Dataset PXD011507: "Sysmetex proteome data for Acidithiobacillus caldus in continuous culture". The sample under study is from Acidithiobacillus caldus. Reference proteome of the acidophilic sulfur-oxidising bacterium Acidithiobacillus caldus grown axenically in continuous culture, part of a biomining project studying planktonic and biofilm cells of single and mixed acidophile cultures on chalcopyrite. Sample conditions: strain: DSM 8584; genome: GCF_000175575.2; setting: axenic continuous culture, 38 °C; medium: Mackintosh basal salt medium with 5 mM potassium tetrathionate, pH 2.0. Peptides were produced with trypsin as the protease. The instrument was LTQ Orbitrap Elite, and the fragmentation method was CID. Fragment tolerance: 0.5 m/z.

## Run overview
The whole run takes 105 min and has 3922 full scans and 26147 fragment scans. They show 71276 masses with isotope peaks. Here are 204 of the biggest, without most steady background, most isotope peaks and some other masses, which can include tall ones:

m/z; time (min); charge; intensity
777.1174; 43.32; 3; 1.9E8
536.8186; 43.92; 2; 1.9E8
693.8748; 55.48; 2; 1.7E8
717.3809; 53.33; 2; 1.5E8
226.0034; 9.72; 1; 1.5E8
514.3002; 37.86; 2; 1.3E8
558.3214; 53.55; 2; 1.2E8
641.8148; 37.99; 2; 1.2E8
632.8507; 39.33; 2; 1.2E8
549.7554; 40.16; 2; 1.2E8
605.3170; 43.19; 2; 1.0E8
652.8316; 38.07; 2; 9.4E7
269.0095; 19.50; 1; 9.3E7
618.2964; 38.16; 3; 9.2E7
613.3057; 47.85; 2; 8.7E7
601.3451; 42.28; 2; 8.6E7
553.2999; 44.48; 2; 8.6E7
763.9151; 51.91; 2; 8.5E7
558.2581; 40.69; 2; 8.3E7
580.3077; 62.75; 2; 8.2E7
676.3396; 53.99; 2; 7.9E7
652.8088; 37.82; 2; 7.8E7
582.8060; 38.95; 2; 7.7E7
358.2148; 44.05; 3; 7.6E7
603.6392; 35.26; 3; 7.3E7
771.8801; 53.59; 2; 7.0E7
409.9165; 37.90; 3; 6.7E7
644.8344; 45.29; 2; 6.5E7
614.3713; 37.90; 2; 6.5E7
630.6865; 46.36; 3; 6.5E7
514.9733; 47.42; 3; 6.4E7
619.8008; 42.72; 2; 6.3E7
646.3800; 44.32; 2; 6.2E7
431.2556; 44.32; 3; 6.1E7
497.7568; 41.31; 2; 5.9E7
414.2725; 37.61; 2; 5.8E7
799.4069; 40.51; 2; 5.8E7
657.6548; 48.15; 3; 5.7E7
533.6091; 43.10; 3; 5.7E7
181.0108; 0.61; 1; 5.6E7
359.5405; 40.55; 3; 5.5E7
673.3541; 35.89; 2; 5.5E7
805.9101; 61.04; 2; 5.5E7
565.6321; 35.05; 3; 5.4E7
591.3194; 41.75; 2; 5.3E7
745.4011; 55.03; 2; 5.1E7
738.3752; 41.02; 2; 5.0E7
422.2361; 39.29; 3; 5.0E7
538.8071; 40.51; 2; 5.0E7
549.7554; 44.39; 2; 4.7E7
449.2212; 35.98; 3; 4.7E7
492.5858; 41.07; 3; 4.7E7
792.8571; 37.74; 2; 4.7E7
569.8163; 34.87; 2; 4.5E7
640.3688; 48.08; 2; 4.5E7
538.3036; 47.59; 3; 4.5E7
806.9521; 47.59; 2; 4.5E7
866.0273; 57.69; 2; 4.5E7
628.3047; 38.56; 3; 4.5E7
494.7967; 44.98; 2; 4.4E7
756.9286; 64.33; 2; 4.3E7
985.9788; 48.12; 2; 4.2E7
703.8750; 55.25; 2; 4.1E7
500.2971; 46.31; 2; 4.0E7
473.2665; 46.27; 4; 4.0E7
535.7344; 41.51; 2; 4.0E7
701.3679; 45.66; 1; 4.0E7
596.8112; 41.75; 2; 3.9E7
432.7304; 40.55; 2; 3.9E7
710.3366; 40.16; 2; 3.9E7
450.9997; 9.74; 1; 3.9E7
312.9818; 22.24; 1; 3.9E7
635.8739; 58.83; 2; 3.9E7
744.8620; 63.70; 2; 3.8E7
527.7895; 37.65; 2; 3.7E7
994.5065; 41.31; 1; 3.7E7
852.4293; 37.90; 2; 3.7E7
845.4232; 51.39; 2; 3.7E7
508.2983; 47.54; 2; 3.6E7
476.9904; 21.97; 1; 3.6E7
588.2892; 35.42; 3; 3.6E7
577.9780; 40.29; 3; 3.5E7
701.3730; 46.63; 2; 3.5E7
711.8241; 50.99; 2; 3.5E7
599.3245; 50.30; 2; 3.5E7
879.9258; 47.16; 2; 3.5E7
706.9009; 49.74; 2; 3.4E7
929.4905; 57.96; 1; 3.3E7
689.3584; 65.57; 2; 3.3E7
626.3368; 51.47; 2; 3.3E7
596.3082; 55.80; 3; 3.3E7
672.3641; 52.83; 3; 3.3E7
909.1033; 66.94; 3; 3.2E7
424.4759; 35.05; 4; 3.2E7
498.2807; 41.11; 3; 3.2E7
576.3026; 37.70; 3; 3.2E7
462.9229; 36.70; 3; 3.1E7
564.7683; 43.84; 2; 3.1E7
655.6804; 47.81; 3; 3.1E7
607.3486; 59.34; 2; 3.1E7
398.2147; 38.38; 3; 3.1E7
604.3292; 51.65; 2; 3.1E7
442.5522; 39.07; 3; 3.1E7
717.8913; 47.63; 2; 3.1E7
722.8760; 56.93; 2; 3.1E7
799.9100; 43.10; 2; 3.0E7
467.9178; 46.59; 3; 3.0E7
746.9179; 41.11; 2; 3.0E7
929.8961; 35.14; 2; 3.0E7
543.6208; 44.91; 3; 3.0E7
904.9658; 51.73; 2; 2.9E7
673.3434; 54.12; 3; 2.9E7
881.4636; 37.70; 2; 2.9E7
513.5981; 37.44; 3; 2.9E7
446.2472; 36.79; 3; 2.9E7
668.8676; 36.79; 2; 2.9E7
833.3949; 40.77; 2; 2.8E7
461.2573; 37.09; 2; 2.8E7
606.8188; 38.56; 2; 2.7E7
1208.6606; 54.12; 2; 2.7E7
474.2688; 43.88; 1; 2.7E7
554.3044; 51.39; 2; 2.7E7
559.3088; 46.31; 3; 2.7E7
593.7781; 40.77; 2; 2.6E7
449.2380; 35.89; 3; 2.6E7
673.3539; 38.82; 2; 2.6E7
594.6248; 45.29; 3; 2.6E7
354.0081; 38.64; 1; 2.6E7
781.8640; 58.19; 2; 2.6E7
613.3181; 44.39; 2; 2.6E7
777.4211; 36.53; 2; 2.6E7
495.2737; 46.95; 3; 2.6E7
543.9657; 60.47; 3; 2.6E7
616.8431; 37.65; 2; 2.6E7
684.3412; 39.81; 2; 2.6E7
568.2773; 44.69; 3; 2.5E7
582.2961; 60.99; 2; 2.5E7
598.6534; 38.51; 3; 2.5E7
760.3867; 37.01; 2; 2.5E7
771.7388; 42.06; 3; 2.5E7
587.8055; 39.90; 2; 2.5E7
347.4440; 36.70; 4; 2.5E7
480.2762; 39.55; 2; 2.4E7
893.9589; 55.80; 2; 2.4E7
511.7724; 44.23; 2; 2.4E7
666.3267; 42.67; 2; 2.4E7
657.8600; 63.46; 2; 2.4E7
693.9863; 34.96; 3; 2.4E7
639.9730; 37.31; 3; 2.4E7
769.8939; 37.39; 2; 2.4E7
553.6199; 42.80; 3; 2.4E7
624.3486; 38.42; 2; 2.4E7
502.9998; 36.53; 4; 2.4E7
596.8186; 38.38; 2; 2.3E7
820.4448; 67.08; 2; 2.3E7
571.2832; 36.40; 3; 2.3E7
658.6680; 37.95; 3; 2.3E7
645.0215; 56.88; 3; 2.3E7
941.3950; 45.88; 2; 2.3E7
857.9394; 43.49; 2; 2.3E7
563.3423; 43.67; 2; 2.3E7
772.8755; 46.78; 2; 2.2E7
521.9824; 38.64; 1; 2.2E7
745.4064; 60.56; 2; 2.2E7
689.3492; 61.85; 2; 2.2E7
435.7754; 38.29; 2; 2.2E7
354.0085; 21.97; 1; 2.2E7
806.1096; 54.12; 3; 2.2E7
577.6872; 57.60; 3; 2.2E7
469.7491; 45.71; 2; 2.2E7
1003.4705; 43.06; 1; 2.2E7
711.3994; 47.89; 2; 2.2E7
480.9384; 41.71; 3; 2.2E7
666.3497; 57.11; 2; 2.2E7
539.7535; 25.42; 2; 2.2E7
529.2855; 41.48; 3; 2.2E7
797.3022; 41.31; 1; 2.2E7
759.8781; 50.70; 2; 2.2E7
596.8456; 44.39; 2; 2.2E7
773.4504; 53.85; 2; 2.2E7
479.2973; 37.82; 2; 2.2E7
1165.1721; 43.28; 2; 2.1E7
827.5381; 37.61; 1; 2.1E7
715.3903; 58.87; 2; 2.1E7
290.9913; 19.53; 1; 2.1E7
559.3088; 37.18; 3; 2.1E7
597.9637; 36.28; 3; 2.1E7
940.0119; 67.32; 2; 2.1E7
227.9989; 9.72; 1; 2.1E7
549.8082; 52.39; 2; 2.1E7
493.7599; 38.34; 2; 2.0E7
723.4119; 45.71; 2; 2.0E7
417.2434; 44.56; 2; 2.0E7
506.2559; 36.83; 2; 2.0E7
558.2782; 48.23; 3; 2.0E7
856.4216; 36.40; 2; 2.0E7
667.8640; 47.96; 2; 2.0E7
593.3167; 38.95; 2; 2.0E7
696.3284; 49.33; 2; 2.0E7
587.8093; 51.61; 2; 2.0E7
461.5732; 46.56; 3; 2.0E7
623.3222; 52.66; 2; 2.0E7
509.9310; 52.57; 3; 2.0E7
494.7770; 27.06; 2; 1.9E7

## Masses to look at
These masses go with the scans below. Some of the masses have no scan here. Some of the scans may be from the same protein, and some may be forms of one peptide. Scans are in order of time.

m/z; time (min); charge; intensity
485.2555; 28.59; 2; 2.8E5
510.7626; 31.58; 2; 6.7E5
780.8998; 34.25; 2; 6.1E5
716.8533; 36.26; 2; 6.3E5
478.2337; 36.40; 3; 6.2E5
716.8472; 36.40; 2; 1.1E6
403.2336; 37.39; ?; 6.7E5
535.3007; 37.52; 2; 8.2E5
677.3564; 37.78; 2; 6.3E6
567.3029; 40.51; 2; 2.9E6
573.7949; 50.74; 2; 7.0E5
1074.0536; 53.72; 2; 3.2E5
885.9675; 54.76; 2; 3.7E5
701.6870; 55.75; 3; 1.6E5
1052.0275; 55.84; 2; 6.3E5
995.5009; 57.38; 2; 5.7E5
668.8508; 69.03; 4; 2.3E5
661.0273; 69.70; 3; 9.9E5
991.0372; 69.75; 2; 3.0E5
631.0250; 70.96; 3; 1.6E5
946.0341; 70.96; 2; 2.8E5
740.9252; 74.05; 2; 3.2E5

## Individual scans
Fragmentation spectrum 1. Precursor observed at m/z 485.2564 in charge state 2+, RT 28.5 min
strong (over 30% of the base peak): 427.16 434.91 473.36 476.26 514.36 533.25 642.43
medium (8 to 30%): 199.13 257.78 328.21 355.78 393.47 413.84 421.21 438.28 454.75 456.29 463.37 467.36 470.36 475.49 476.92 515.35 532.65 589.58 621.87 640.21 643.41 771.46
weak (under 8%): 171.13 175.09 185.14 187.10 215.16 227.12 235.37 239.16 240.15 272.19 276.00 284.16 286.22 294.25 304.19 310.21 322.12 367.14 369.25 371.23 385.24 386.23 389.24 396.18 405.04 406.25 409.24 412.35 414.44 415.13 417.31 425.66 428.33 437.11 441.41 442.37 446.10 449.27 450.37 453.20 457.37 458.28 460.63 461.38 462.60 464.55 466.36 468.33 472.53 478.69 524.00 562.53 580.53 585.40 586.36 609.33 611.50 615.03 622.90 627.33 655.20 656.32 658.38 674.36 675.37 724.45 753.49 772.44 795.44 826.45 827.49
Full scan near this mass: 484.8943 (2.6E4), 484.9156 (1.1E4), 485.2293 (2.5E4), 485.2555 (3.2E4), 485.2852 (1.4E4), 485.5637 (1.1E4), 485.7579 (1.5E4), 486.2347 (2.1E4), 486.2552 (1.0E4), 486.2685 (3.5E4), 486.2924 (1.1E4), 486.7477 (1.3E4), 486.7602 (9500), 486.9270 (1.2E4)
Peptide call: TPEGAPLER
Chance of being right: 99%
Explained peaks: 171.13 is a2; 175.09 is y1; 199.13 is b2; 257.78 is y4^2; 304.19 is y2; 310.21 is b3-18; 328.21 is b3; 385.24 is b4; 417.31 is y3; 434.91 is y8^2; 438.28 is b5-18; 456.29 is b5; 457.37 is b5 13C; 476.26 is precursor-18^2; 514.36 is y4; 515.35 is y4 13C; 585.40 is y5; 586.36 is y5 13C; 642.43 is y6; 643.41 is y6 13C; 753.49 is y7-18; 771.46 is y7; 772.44 is y7 13C; 795.44 is b8

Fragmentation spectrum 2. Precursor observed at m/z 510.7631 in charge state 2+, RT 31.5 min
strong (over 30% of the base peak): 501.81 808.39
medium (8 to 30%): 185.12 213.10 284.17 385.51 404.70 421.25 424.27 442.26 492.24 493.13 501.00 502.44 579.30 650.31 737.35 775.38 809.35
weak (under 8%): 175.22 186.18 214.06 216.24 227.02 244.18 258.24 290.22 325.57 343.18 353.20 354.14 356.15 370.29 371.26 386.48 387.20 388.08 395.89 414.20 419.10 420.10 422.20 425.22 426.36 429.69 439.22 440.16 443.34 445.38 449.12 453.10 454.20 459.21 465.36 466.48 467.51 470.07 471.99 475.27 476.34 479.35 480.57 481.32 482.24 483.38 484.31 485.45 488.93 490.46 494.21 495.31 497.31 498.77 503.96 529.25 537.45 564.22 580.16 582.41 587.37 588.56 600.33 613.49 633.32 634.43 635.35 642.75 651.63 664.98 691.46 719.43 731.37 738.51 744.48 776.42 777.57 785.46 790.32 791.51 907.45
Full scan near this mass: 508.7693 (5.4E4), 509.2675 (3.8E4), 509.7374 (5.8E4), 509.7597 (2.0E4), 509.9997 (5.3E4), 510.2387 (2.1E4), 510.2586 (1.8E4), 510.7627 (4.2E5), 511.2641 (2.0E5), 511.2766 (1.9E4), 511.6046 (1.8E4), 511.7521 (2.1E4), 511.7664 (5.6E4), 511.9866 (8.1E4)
Peptide call: LVASASAMDR
Chance of being right: 99%
Explained peaks: 185.12 is a2; 213.10 is b2; 284.17 is b3; 343.18 is a4; 353.20 is b4-18; 354.14 is b4-18 13C; 371.26 is b4; 404.70 is y8^2; 421.25 is y3; 422.20 is y3 13C; 424.27 is b5-18; 425.22 is b5-18 13C; 442.26 is b5; 443.34 is b5 13C; 475.27 is y4-17; 492.24 is y4; 501.81 is precursor-18^2; 529.25 is b6; 579.30 is y5; 580.16 is y5 13C; 582.41 is b7-18; 600.33 is b7; 650.31 is y6; 737.35 is y7; 738.51 is y7 13C; 790.32 is y8-18; 791.51 is y8-18 13C; 808.39 is y8; 809.35 is y8 13C

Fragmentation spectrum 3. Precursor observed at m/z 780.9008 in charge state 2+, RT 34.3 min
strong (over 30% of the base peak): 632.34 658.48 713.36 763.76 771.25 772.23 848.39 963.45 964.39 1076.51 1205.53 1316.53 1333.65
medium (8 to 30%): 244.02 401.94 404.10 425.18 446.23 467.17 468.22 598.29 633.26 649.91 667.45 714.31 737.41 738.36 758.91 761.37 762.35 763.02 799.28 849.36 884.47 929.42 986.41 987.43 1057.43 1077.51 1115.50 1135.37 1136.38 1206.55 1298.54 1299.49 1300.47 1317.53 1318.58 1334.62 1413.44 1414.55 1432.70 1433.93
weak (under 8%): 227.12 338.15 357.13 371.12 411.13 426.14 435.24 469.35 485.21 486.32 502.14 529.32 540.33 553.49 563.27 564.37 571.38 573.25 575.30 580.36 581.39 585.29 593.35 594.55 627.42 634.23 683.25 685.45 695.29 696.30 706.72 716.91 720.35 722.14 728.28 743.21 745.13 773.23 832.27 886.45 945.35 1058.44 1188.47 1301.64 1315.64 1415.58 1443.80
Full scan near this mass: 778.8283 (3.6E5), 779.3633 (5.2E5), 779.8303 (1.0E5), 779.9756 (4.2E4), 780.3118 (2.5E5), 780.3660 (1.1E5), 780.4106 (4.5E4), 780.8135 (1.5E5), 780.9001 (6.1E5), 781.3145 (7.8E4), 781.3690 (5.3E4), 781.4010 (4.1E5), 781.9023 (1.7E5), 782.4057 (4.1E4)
Peptide call: KVQELDSEGESLAR
Chance of being right: 99%
Explained peaks: 338.15 is b3-18; 425.18 is y8^2; 446.23 is y4; 467.17 is b4-18; 485.21 is b4; 575.30 is y5; 580.36 is b5-18; 598.29 is b5; 632.34 is y6; 633.26 is y6 13C; 658.48 is b12^2 or y12-18^2; 667.45 is y12^2; 685.45 is a6; 695.29 is b6-18; 696.30 is b6-17; 713.36 is b6; 714.31 is b6 13C; 716.91 is y13^2; 761.37 is y7; 762.35 is y7 13C; 772.23 is precursor-18^2; 848.39 is y8; 849.36 is y8 13C; 929.42 is b8; 945.35 is y9-18; 963.45 is y9; 964.39 is y9 13C; 986.41 is b9; 1076.51 is y10; 1077.51 is y10 13C; 1115.50 is b10; 1188.47 is y11-17; 1205.53 is y11; 1206.55 is y11 13C; 1298.54 is b12-17; 1333.65 is y12; 1334.62 is y12 13C; 1432.70 is y13

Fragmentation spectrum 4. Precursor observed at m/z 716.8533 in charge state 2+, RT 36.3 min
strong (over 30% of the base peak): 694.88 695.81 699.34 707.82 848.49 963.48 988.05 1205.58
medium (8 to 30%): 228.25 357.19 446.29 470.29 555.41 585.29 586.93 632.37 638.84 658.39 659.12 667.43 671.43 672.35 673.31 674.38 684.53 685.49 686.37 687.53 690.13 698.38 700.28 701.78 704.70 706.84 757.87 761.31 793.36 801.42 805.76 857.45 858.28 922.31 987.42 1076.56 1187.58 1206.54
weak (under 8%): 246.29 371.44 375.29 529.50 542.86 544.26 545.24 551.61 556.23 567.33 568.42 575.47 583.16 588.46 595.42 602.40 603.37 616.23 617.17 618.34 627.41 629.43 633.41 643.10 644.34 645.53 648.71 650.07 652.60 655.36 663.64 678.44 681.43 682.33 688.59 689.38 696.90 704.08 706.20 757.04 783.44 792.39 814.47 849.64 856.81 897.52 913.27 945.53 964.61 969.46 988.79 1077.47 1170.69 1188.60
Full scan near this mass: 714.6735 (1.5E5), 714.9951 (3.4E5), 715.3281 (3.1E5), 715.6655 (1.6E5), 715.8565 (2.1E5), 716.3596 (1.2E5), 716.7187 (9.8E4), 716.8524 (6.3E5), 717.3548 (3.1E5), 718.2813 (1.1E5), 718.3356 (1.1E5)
Against scan 3, this peptide measures about 128.10 Da lighter. Shared peaks include scan 3's y5, y6, y7, y8, y9, y10, y11 and y12^2. Shifted by that mass: scan 3's b4 to 357.19 (b3 here), b5 to 470.29 (b4 here), b6 to 585.29 (b5 here), b8 to 801.42 (b7 here), b10 to 987.42 (b9 here).
Peptide call: VQELDSEGESLAR
Chance of being right: 99%
Explained peaks: 228.25 is b2; 246.29 is y2; 357.19 is b3; 446.29 is y4; 470.29 is b4; 567.33 is b5-18; 568.42 is b5-17; 575.47 is y5; 585.29 is b5; 632.37 is y6; 633.41 is y6 13C; 644.34 is a6; 655.36 is b6-17; 667.43 is y12^2; 672.35 is b6; 707.82 is precursor-18^2; 761.31 is y7; 783.44 is b7-18; 801.42 is b7; 848.49 is y8; 849.64 is y8 13C; 945.53 is y9-18; 963.48 is y9; 964.61 is y9 13C; 969.46 is b9-18; 987.42 is b9; 1076.56 is y10; 1077.47 is y10 13C; 1187.58 is b11; 1205.58 is y11; 1206.54 is y11 13C

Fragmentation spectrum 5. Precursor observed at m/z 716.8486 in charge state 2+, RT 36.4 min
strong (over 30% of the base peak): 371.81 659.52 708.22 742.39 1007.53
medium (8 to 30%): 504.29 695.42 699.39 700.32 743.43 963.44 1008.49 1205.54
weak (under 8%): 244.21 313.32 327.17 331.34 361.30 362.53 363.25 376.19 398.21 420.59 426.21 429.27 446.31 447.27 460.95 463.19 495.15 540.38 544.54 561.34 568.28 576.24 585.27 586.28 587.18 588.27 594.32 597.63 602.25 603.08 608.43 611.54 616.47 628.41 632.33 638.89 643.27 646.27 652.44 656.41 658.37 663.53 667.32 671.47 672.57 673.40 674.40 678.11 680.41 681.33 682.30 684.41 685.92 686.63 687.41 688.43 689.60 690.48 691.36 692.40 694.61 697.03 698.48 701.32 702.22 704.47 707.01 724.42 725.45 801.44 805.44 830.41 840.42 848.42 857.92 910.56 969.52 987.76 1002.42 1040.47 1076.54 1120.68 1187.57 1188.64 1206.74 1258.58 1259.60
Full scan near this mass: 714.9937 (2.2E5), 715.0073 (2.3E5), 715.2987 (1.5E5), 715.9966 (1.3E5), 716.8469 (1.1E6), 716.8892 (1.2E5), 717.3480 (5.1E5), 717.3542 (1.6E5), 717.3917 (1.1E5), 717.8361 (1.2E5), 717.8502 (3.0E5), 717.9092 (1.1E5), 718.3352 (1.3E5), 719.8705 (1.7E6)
Same precursor as scan 4 and at about the same time. The peaks in common include that scan's b5, b7, y4, y6, y8, y9, y10 and y11.
Peptide call: VQELDSEGESLAR
Chance of being right: 90%
Explained peaks: 429.27 is y4-17; 446.31 is y4; 568.28 is b5-17; 585.27 is b5; 632.33 is y6; 708.22 is precursor-18^2; 801.44 is b7; 840.42 is b8-18; 848.42 is y8; 963.44 is y9; 1076.54 is y10; 1205.54 is y11; 1258.58 is b12; 1259.60 is b12 13C

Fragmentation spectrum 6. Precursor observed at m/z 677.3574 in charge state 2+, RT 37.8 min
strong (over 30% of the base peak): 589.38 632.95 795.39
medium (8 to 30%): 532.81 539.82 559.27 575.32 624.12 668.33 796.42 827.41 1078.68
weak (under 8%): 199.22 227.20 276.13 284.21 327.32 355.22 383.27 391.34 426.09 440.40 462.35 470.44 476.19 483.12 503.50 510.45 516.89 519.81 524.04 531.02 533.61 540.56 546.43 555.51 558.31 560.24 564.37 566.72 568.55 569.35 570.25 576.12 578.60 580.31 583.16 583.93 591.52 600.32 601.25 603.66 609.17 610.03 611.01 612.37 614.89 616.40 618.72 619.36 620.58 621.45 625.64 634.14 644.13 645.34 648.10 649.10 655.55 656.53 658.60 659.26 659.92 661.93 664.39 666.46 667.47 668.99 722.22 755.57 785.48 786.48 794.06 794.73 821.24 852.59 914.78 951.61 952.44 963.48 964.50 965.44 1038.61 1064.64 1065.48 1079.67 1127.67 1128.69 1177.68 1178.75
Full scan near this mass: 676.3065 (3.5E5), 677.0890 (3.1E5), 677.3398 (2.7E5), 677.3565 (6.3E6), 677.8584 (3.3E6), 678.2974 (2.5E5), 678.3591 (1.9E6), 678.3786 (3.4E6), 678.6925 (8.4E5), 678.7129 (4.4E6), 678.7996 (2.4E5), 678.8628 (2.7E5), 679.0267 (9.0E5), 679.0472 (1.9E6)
Peptide call: LIGREPEPADVSA
Chance of being right: 99%
Explained peaks: 227.20 is b2; 276.13 is y3; 284.21 is b3; 440.40 is b4; 539.82 is b10^2; 559.27 is y6; 560.24 is y6 13C; 569.35 is b5; 570.25 is b5 13C; 589.38 is b11^2; 624.12 is b12-18^2; 632.95 is b12^2; 668.33 is precursor-18^2; 785.48 is y8; 786.48 is y8 13C; 795.39 is b7; 796.42 is b7 13C; 963.48 is b9; 964.50 is b9 13C; 1078.68 is b10; 1079.67 is b10 13C; 1127.67 is y11; 1128.69 is y11 13C; 1177.68 is b11; 1178.75 is b11 13C

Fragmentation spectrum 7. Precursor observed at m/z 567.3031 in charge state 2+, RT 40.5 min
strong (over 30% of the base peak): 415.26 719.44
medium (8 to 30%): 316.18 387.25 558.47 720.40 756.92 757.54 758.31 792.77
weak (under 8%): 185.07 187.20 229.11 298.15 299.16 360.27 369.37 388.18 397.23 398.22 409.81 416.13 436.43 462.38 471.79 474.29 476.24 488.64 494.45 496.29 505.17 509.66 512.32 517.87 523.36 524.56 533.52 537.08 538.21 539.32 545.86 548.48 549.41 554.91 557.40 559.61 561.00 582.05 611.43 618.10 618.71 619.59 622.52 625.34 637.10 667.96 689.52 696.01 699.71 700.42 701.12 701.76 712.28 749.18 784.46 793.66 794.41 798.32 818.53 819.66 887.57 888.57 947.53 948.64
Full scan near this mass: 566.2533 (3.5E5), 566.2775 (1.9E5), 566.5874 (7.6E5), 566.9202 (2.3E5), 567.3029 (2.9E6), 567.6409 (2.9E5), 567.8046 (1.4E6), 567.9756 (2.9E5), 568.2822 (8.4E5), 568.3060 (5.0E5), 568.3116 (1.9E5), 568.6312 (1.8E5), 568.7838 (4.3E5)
Peptide call: VSEVPVSFNR
Chance of being right: 99%
Explained peaks: 187.20 is b2; 298.15 is b3-18; 316.18 is b3; 360.27 is y6^2; 387.25 is a4; 397.23 is b4-18; 398.22 is b4-18 13C; 409.81 is y7^2; 415.26 is b4; 416.13 is b4 13C; 517.87 is y9^2; 523.36 is y4; 558.47 is precursor-18^2; 611.43 is b6; 719.44 is y6; 720.40 is y6 13C; 818.53 is y7; 819.66 is y7 13C; 947.53 is y8; 948.64 is y8 13C

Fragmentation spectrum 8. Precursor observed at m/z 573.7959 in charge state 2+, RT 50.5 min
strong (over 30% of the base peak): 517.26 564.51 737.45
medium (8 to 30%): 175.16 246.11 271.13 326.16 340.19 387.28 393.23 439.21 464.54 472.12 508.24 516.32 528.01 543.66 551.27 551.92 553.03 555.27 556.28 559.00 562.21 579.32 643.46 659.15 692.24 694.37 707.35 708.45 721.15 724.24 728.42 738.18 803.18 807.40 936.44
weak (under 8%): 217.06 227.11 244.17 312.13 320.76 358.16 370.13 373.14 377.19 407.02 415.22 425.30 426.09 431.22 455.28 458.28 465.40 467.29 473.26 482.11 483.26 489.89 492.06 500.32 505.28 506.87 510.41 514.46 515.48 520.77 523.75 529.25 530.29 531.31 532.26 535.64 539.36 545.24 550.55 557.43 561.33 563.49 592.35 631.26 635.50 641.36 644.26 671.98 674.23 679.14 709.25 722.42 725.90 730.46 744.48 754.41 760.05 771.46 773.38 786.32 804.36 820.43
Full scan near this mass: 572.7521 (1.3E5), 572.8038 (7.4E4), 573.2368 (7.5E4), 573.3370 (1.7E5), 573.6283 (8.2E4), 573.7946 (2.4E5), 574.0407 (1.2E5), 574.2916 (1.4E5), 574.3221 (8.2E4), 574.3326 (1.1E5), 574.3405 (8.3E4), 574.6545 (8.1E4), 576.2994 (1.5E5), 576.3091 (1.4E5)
Peptide call: LPELDADFAR
Chance of being right: 99%
Explained peaks: 175.16 is y1; 246.11 is y2; 312.13 is a3; 340.19 is b3; 393.23 is y3; 425.30 is a4; 508.24 is y4; 517.26 is y9^2; 561.33 is y5-18; 562.21 is y5-17; 564.51 is precursor-18^2; 579.32 is y5; 694.37 is y6; 754.41 is b7; 807.40 is y7; 936.44 is y8

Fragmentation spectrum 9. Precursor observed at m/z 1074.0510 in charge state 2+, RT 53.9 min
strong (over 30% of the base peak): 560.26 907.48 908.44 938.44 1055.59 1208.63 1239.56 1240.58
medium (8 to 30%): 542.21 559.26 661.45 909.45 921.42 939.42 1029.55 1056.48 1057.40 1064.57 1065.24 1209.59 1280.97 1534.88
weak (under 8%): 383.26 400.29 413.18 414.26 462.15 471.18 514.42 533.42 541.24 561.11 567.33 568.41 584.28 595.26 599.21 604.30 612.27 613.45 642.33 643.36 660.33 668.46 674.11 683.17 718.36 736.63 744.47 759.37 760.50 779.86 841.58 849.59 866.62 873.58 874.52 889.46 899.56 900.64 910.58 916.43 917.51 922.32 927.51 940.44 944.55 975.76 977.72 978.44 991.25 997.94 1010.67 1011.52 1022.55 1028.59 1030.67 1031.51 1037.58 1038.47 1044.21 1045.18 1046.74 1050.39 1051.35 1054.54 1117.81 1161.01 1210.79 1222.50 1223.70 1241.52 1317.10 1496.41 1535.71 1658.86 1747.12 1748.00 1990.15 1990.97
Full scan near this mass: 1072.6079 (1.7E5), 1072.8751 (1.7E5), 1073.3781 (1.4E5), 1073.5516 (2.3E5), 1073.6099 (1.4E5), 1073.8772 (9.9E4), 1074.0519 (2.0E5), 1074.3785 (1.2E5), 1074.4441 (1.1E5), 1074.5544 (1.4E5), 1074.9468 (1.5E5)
Peptide call: RGGEVLPGGDVSDYGVVLGSGR isolated at M+1
Chance of being right: 90%
Explained peaks: 383.26 is b4-17; 400.29 is b4; 584.28 is a6; 595.26 is b6-17; 612.27 is b6; 613.45 is b6 13C; 744.47 is y8; 889.46 is y9-18; 907.48 is y9; 908.44 is y9 13C; 921.42 is b10-17; 922.32 is b10-17 13C; 938.44 is b10; 939.42 is b10 13C; 1022.55 is y10; 1037.58 is b11; 1064.57 is precursor-18^2; 1065.24 is precursor-17^2; 1208.63 is y12; 1209.59 is y12 13C; 1222.50 is b13-17; 1223.70 is b13-17 13C; 1239.56 is b13; 1240.58 is b13 13C; 1534.88 is y16; 1535.71 is y16 13C

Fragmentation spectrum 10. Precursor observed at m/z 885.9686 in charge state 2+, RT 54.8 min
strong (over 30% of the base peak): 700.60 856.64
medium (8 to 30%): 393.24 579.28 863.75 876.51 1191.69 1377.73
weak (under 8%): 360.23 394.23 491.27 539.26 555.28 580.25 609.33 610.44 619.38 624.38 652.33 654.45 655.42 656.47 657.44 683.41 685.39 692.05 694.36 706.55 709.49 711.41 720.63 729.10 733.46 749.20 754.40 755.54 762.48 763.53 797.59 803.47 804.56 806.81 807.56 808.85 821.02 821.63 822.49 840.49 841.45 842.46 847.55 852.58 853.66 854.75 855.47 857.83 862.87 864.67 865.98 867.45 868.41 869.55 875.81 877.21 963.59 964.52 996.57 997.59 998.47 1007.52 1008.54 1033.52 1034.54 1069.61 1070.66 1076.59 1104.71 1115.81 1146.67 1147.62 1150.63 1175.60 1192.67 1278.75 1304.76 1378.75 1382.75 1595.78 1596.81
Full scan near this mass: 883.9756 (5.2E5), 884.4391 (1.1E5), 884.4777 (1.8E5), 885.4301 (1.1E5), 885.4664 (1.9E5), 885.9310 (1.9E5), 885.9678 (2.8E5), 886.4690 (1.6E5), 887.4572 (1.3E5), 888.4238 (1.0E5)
Peptide call: AVAEPRLPELDADFAR isolated at M+1
Chance of being right: 99%
Explained peaks: 393.24 is y3; 394.23 is y3 13C; 579.28 is y5; 580.25 is y5 13C; 700.60 is y12^2; 807.56 is y7; 876.51 is precursor-18^2; 963.59 is b9; 964.52 is b9 13C; 1033.52 is y9; 1034.54 is y9 13C; 1146.67 is y10; 1147.62 is y10 13C; 1191.69 is b11; 1192.67 is b11 13C; 1377.73 is b13; 1378.75 is b13 13C

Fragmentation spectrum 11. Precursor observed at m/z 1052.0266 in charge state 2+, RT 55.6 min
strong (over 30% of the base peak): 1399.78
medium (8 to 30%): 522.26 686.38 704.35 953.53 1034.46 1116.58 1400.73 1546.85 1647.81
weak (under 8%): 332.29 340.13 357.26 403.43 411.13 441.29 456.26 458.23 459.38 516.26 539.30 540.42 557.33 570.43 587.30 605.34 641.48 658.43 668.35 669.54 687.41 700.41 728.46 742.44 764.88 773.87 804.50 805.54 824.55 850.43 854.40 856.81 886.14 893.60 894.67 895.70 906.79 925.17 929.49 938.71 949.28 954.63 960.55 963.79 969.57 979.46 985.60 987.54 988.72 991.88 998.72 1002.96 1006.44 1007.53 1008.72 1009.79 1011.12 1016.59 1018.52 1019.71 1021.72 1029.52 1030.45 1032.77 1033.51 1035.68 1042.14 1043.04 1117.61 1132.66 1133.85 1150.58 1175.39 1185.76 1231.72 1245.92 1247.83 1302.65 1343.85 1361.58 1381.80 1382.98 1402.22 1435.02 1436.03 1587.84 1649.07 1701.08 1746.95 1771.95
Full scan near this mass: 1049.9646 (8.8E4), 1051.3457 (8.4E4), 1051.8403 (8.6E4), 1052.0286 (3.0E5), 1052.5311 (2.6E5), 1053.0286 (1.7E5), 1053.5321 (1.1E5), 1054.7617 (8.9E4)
Peptide call: QVEVTFPADYPNPELAGQK
Chance of being right: 99%
Explained peaks: 539.30 is b5-18; 557.33 is b5; 686.38 is b6-18; 700.41 is y13^2; 704.35 is b6; 742.44 is y7; 773.87 is y14^2; 824.55 is y15^2; 929.49 is y17-18^2; 938.71 is y17^2; 953.53 is y9; 954.63 is y9 13C; 969.57 is b9-18; 987.54 is b9; 988.72 is b9 13C; 1043.04 is precursor-18^2; 1116.58 is y10; 1117.61 is y10 13C; 1132.66 is b10-18; 1133.85 is b10-18 13C; 1150.58 is b10; 1231.72 is y11; 1302.65 is y12; 1399.78 is y13; 1400.73 is y13 13C; 1546.85 is y14; 1647.81 is y15; 1746.95 is y16

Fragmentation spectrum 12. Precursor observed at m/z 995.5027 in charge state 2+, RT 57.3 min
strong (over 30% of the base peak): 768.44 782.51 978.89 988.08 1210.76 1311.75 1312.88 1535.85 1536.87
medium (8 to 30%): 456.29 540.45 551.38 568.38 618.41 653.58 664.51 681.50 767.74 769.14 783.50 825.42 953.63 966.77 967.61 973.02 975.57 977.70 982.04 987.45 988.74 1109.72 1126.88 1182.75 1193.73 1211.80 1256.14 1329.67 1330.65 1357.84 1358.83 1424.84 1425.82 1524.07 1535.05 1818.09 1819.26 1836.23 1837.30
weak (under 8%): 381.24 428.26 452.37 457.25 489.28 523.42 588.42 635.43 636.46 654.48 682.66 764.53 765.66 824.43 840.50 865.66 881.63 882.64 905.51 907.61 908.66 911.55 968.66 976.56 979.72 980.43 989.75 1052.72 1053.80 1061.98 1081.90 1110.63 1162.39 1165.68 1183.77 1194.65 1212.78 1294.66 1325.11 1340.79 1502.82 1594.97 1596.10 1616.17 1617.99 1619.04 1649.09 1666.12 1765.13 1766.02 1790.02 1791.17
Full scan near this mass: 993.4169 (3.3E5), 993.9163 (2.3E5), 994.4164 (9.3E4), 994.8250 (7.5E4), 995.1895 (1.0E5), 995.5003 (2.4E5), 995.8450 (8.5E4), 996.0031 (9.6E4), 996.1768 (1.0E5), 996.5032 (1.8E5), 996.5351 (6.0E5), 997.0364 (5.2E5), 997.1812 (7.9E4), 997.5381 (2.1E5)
Peptide call: GGEVLPGGDVSDYGVVLGSGR
Chance of being right: 90%
Explained peaks: 428.26 is a5; 456.29 is b5; 489.28 is y5; 588.42 is y6; 764.53 is b9-18; 767.74 is y16^2; 782.51 is b9; 783.50 is b9 13C; 824.43 is y17^2; 881.63 is b10; 907.61 is y9; 1109.72 is y11

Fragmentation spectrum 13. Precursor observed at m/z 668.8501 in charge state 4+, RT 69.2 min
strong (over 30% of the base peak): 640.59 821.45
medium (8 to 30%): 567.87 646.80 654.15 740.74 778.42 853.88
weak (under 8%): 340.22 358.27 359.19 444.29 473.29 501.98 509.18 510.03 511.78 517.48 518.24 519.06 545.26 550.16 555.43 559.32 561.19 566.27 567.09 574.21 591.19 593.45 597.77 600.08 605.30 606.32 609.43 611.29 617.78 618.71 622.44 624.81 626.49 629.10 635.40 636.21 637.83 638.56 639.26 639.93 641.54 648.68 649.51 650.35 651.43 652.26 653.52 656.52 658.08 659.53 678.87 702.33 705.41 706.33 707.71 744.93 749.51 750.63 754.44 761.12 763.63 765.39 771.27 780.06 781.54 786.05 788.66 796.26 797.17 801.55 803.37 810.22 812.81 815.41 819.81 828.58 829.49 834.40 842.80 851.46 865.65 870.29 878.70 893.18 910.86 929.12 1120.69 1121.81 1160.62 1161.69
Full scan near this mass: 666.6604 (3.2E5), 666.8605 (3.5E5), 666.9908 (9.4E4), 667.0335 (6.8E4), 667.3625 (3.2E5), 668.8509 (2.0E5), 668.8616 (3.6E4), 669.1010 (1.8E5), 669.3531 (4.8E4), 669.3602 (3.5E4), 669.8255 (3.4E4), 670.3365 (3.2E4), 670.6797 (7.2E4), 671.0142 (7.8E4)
Peptide call: LPELDADFARELGIEDGDVATLRR isolated at M+1
Chance of being right: 99%
Explained peaks: 358.27 is y6^2; 651.43 is y12^2; 740.74 is y20^3; 778.42 is y21^3; 821.45 is y22^3; 853.88 is y23^3; 893.18 is b16^2

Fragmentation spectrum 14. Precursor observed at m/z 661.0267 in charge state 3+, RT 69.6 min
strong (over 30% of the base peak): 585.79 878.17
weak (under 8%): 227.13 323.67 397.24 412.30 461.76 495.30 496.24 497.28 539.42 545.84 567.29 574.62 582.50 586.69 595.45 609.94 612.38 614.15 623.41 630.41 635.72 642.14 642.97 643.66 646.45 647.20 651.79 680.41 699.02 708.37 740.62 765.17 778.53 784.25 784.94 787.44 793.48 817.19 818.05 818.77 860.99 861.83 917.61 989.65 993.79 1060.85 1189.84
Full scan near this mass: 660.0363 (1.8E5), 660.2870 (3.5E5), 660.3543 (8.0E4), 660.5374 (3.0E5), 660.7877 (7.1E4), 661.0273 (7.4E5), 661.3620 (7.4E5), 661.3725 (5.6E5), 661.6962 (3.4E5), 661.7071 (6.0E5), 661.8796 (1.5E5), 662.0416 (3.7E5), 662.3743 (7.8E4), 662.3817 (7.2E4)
Peptide call: LLPEIEQALEGLRAGDEK
Chance of being right: 90%
Explained peaks: 585.79 is y16^3; 708.37 is y13^2; 878.17 is y16^2; 989.65 is b9-18

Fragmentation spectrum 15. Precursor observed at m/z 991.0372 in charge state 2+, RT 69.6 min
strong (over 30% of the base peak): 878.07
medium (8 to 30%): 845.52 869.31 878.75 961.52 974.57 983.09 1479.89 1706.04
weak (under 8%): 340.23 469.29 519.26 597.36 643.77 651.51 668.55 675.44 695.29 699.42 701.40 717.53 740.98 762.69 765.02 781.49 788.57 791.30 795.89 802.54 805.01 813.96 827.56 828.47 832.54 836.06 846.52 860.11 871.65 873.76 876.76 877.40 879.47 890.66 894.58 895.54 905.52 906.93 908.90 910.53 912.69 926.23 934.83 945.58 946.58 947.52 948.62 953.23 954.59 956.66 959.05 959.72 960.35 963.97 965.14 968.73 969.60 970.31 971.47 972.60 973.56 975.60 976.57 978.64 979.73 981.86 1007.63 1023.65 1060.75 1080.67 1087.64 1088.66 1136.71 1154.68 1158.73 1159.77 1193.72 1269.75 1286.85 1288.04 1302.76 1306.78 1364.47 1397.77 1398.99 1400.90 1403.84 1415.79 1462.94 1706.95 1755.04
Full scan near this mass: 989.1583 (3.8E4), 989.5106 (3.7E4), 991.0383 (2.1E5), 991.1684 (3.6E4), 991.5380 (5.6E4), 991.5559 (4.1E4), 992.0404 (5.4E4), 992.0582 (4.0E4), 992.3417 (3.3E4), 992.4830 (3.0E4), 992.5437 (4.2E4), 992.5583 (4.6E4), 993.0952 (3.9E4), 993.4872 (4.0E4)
Peptide call: LLPEIEQALEGLRAGDEK
Chance of being right: 99%
Explained peaks: 519.26 is y5; 675.44 is y6; 765.02 is y14^2; 788.57 is y7; 827.56 is y8-18; 845.52 is y8; 846.52 is y8 13C; 869.31 is y16-18^2; 878.07 is y16^2; 894.58 is b8; 895.54 is b8 13C; 974.57 is y9; 975.60 is y9 13C; 1007.63 is b9; 1087.64 is y10; 1088.66 is y10 13C; 1136.71 is b10; 1158.73 is y11; 1159.77 is y11 13C; 1193.72 is b11; 1269.75 is y12-17; 1286.85 is y12; 1288.04 is y12 13C; 1306.78 is b12; 1397.77 is y13-18; 1415.79 is y13; 1462.94 is b13; 1706.04 is b16; 1706.95 is b16 13C; 1755.04 is y16

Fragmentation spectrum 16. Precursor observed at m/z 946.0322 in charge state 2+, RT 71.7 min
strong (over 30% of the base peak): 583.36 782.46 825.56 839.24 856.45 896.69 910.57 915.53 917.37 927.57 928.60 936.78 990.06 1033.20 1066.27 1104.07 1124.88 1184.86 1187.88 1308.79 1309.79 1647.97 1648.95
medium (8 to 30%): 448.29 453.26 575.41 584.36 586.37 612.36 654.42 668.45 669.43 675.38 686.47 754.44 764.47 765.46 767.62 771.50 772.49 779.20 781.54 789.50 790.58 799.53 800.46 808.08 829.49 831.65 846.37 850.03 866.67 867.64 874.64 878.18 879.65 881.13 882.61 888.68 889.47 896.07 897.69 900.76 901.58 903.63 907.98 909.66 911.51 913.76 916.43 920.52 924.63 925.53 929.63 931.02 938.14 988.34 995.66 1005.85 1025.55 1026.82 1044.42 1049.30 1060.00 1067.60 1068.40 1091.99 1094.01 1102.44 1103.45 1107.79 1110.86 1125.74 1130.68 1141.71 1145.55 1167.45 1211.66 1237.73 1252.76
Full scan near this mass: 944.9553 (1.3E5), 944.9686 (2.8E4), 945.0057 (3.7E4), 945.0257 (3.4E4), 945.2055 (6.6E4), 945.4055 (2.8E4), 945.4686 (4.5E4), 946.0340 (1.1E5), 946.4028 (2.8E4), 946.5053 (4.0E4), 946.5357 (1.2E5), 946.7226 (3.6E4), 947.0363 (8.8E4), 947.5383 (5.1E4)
Peptide call: AQILDLLVEANQPELPK
Chance of being right: 99%
Explained peaks: 583.36 is y5; 584.36 is y5 13C; 654.42 is b6; 767.62 is b7; 825.56 is y7; 866.67 is b8; 896.69 is y8; 897.69 is y8 13C; 910.57 is y16^2; 936.78 is precursor-18^2; 995.66 is b9; 1025.55 is y9; 1237.73 is y11; 1308.79 is b12; 1309.79 is b12 13C; 1647.97 is b15; 1648.95 is b15 13C

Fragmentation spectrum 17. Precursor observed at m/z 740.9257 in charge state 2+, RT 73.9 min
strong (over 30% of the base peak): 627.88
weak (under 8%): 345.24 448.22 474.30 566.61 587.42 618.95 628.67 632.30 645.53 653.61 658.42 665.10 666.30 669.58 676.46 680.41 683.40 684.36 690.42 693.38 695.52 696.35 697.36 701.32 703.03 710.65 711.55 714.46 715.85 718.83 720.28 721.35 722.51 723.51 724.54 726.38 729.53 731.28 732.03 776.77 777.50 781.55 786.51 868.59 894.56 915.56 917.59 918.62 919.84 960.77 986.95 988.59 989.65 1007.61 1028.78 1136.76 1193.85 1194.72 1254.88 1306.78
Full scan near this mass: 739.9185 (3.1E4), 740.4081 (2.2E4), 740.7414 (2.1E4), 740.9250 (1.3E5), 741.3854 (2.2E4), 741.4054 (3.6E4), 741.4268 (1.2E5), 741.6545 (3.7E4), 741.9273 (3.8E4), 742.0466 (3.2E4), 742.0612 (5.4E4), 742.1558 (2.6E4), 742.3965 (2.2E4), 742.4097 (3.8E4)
Compared with scan 15, this peptide measures about 500.22 Da lighter. Recurring here: that scan's b9, b10 and b12. Moved by the same mass: scan 15's y8 to 345.24 (y3 here), y9 to 474.30 (y4 here), y10 to 587.42 (y5 here), y11 to 658.42 (y6 here), y12 to 786.51 (y7 here).
Peptide call: LLPEIEQALEGLR
Chance of being right: 99%
Explained peaks: 345.24 is y3; 474.30 is y4; 587.42 is y5; 618.95 is y11-18^2; 627.88 is y11^2; 658.42 is y6; 732.03 is precursor-18^2; 786.51 is y7; 915.56 is y8; 1007.61 is b9; 1136.76 is b10; 1306.78 is b12

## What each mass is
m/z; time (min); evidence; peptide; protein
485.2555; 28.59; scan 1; TPEGAPLER; tig
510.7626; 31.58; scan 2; LVASASAMDR; tig
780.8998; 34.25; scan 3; KVQELDSEGESLAR; tig
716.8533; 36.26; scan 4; VQELDSEGESLAR; tig
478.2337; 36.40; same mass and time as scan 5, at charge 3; VQELDSEGESLAR; tig
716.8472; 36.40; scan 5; VQELDSEGESLAR; tig
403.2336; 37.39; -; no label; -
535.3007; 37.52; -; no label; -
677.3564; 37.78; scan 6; LIGREPEPADVSA; tig
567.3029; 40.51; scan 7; VSEVPVSFNR; tig
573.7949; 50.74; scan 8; LPELDADFAR; tig
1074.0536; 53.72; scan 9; RGGEVLPGGDVSDYGVVLGSGR isolated at M+1; tig
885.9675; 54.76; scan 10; AVAEPRLPELDADFAR isolated at M+1; tig
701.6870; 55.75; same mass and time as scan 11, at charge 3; QVEVTFPADYPNPELAGQK; tig
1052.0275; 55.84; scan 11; QVEVTFPADYPNPELAGQK; tig
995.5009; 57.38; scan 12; GGEVLPGGDVSDYGVVLGSGR; tig
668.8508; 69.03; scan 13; LPELDADFARELGIEDGDVATLRR isolated at M+1; tig
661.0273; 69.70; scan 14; LLPEIEQALEGLRAGDEK; tig
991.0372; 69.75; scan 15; LLPEIEQALEGLRAGDEK; tig
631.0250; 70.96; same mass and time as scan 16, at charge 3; AQILDLLVEANQPELPK; tig
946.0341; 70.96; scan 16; AQILDLLVEANQPELPK; tig
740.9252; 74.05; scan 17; LLPEIEQALEGLR; tig

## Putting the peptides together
- Scans 1, 2, 3, 4, 5, 6, 7, 8, 9, 10, 11, 12, 13, 14, 15, 16 and 17: 15 peptides of Trigger factor (tig, A0A1E7YNJ0). These scans cover residues 12-20, 178-236, 245-274, 294-310, 325-338, 356-365 and 413-435 of its 435 residues.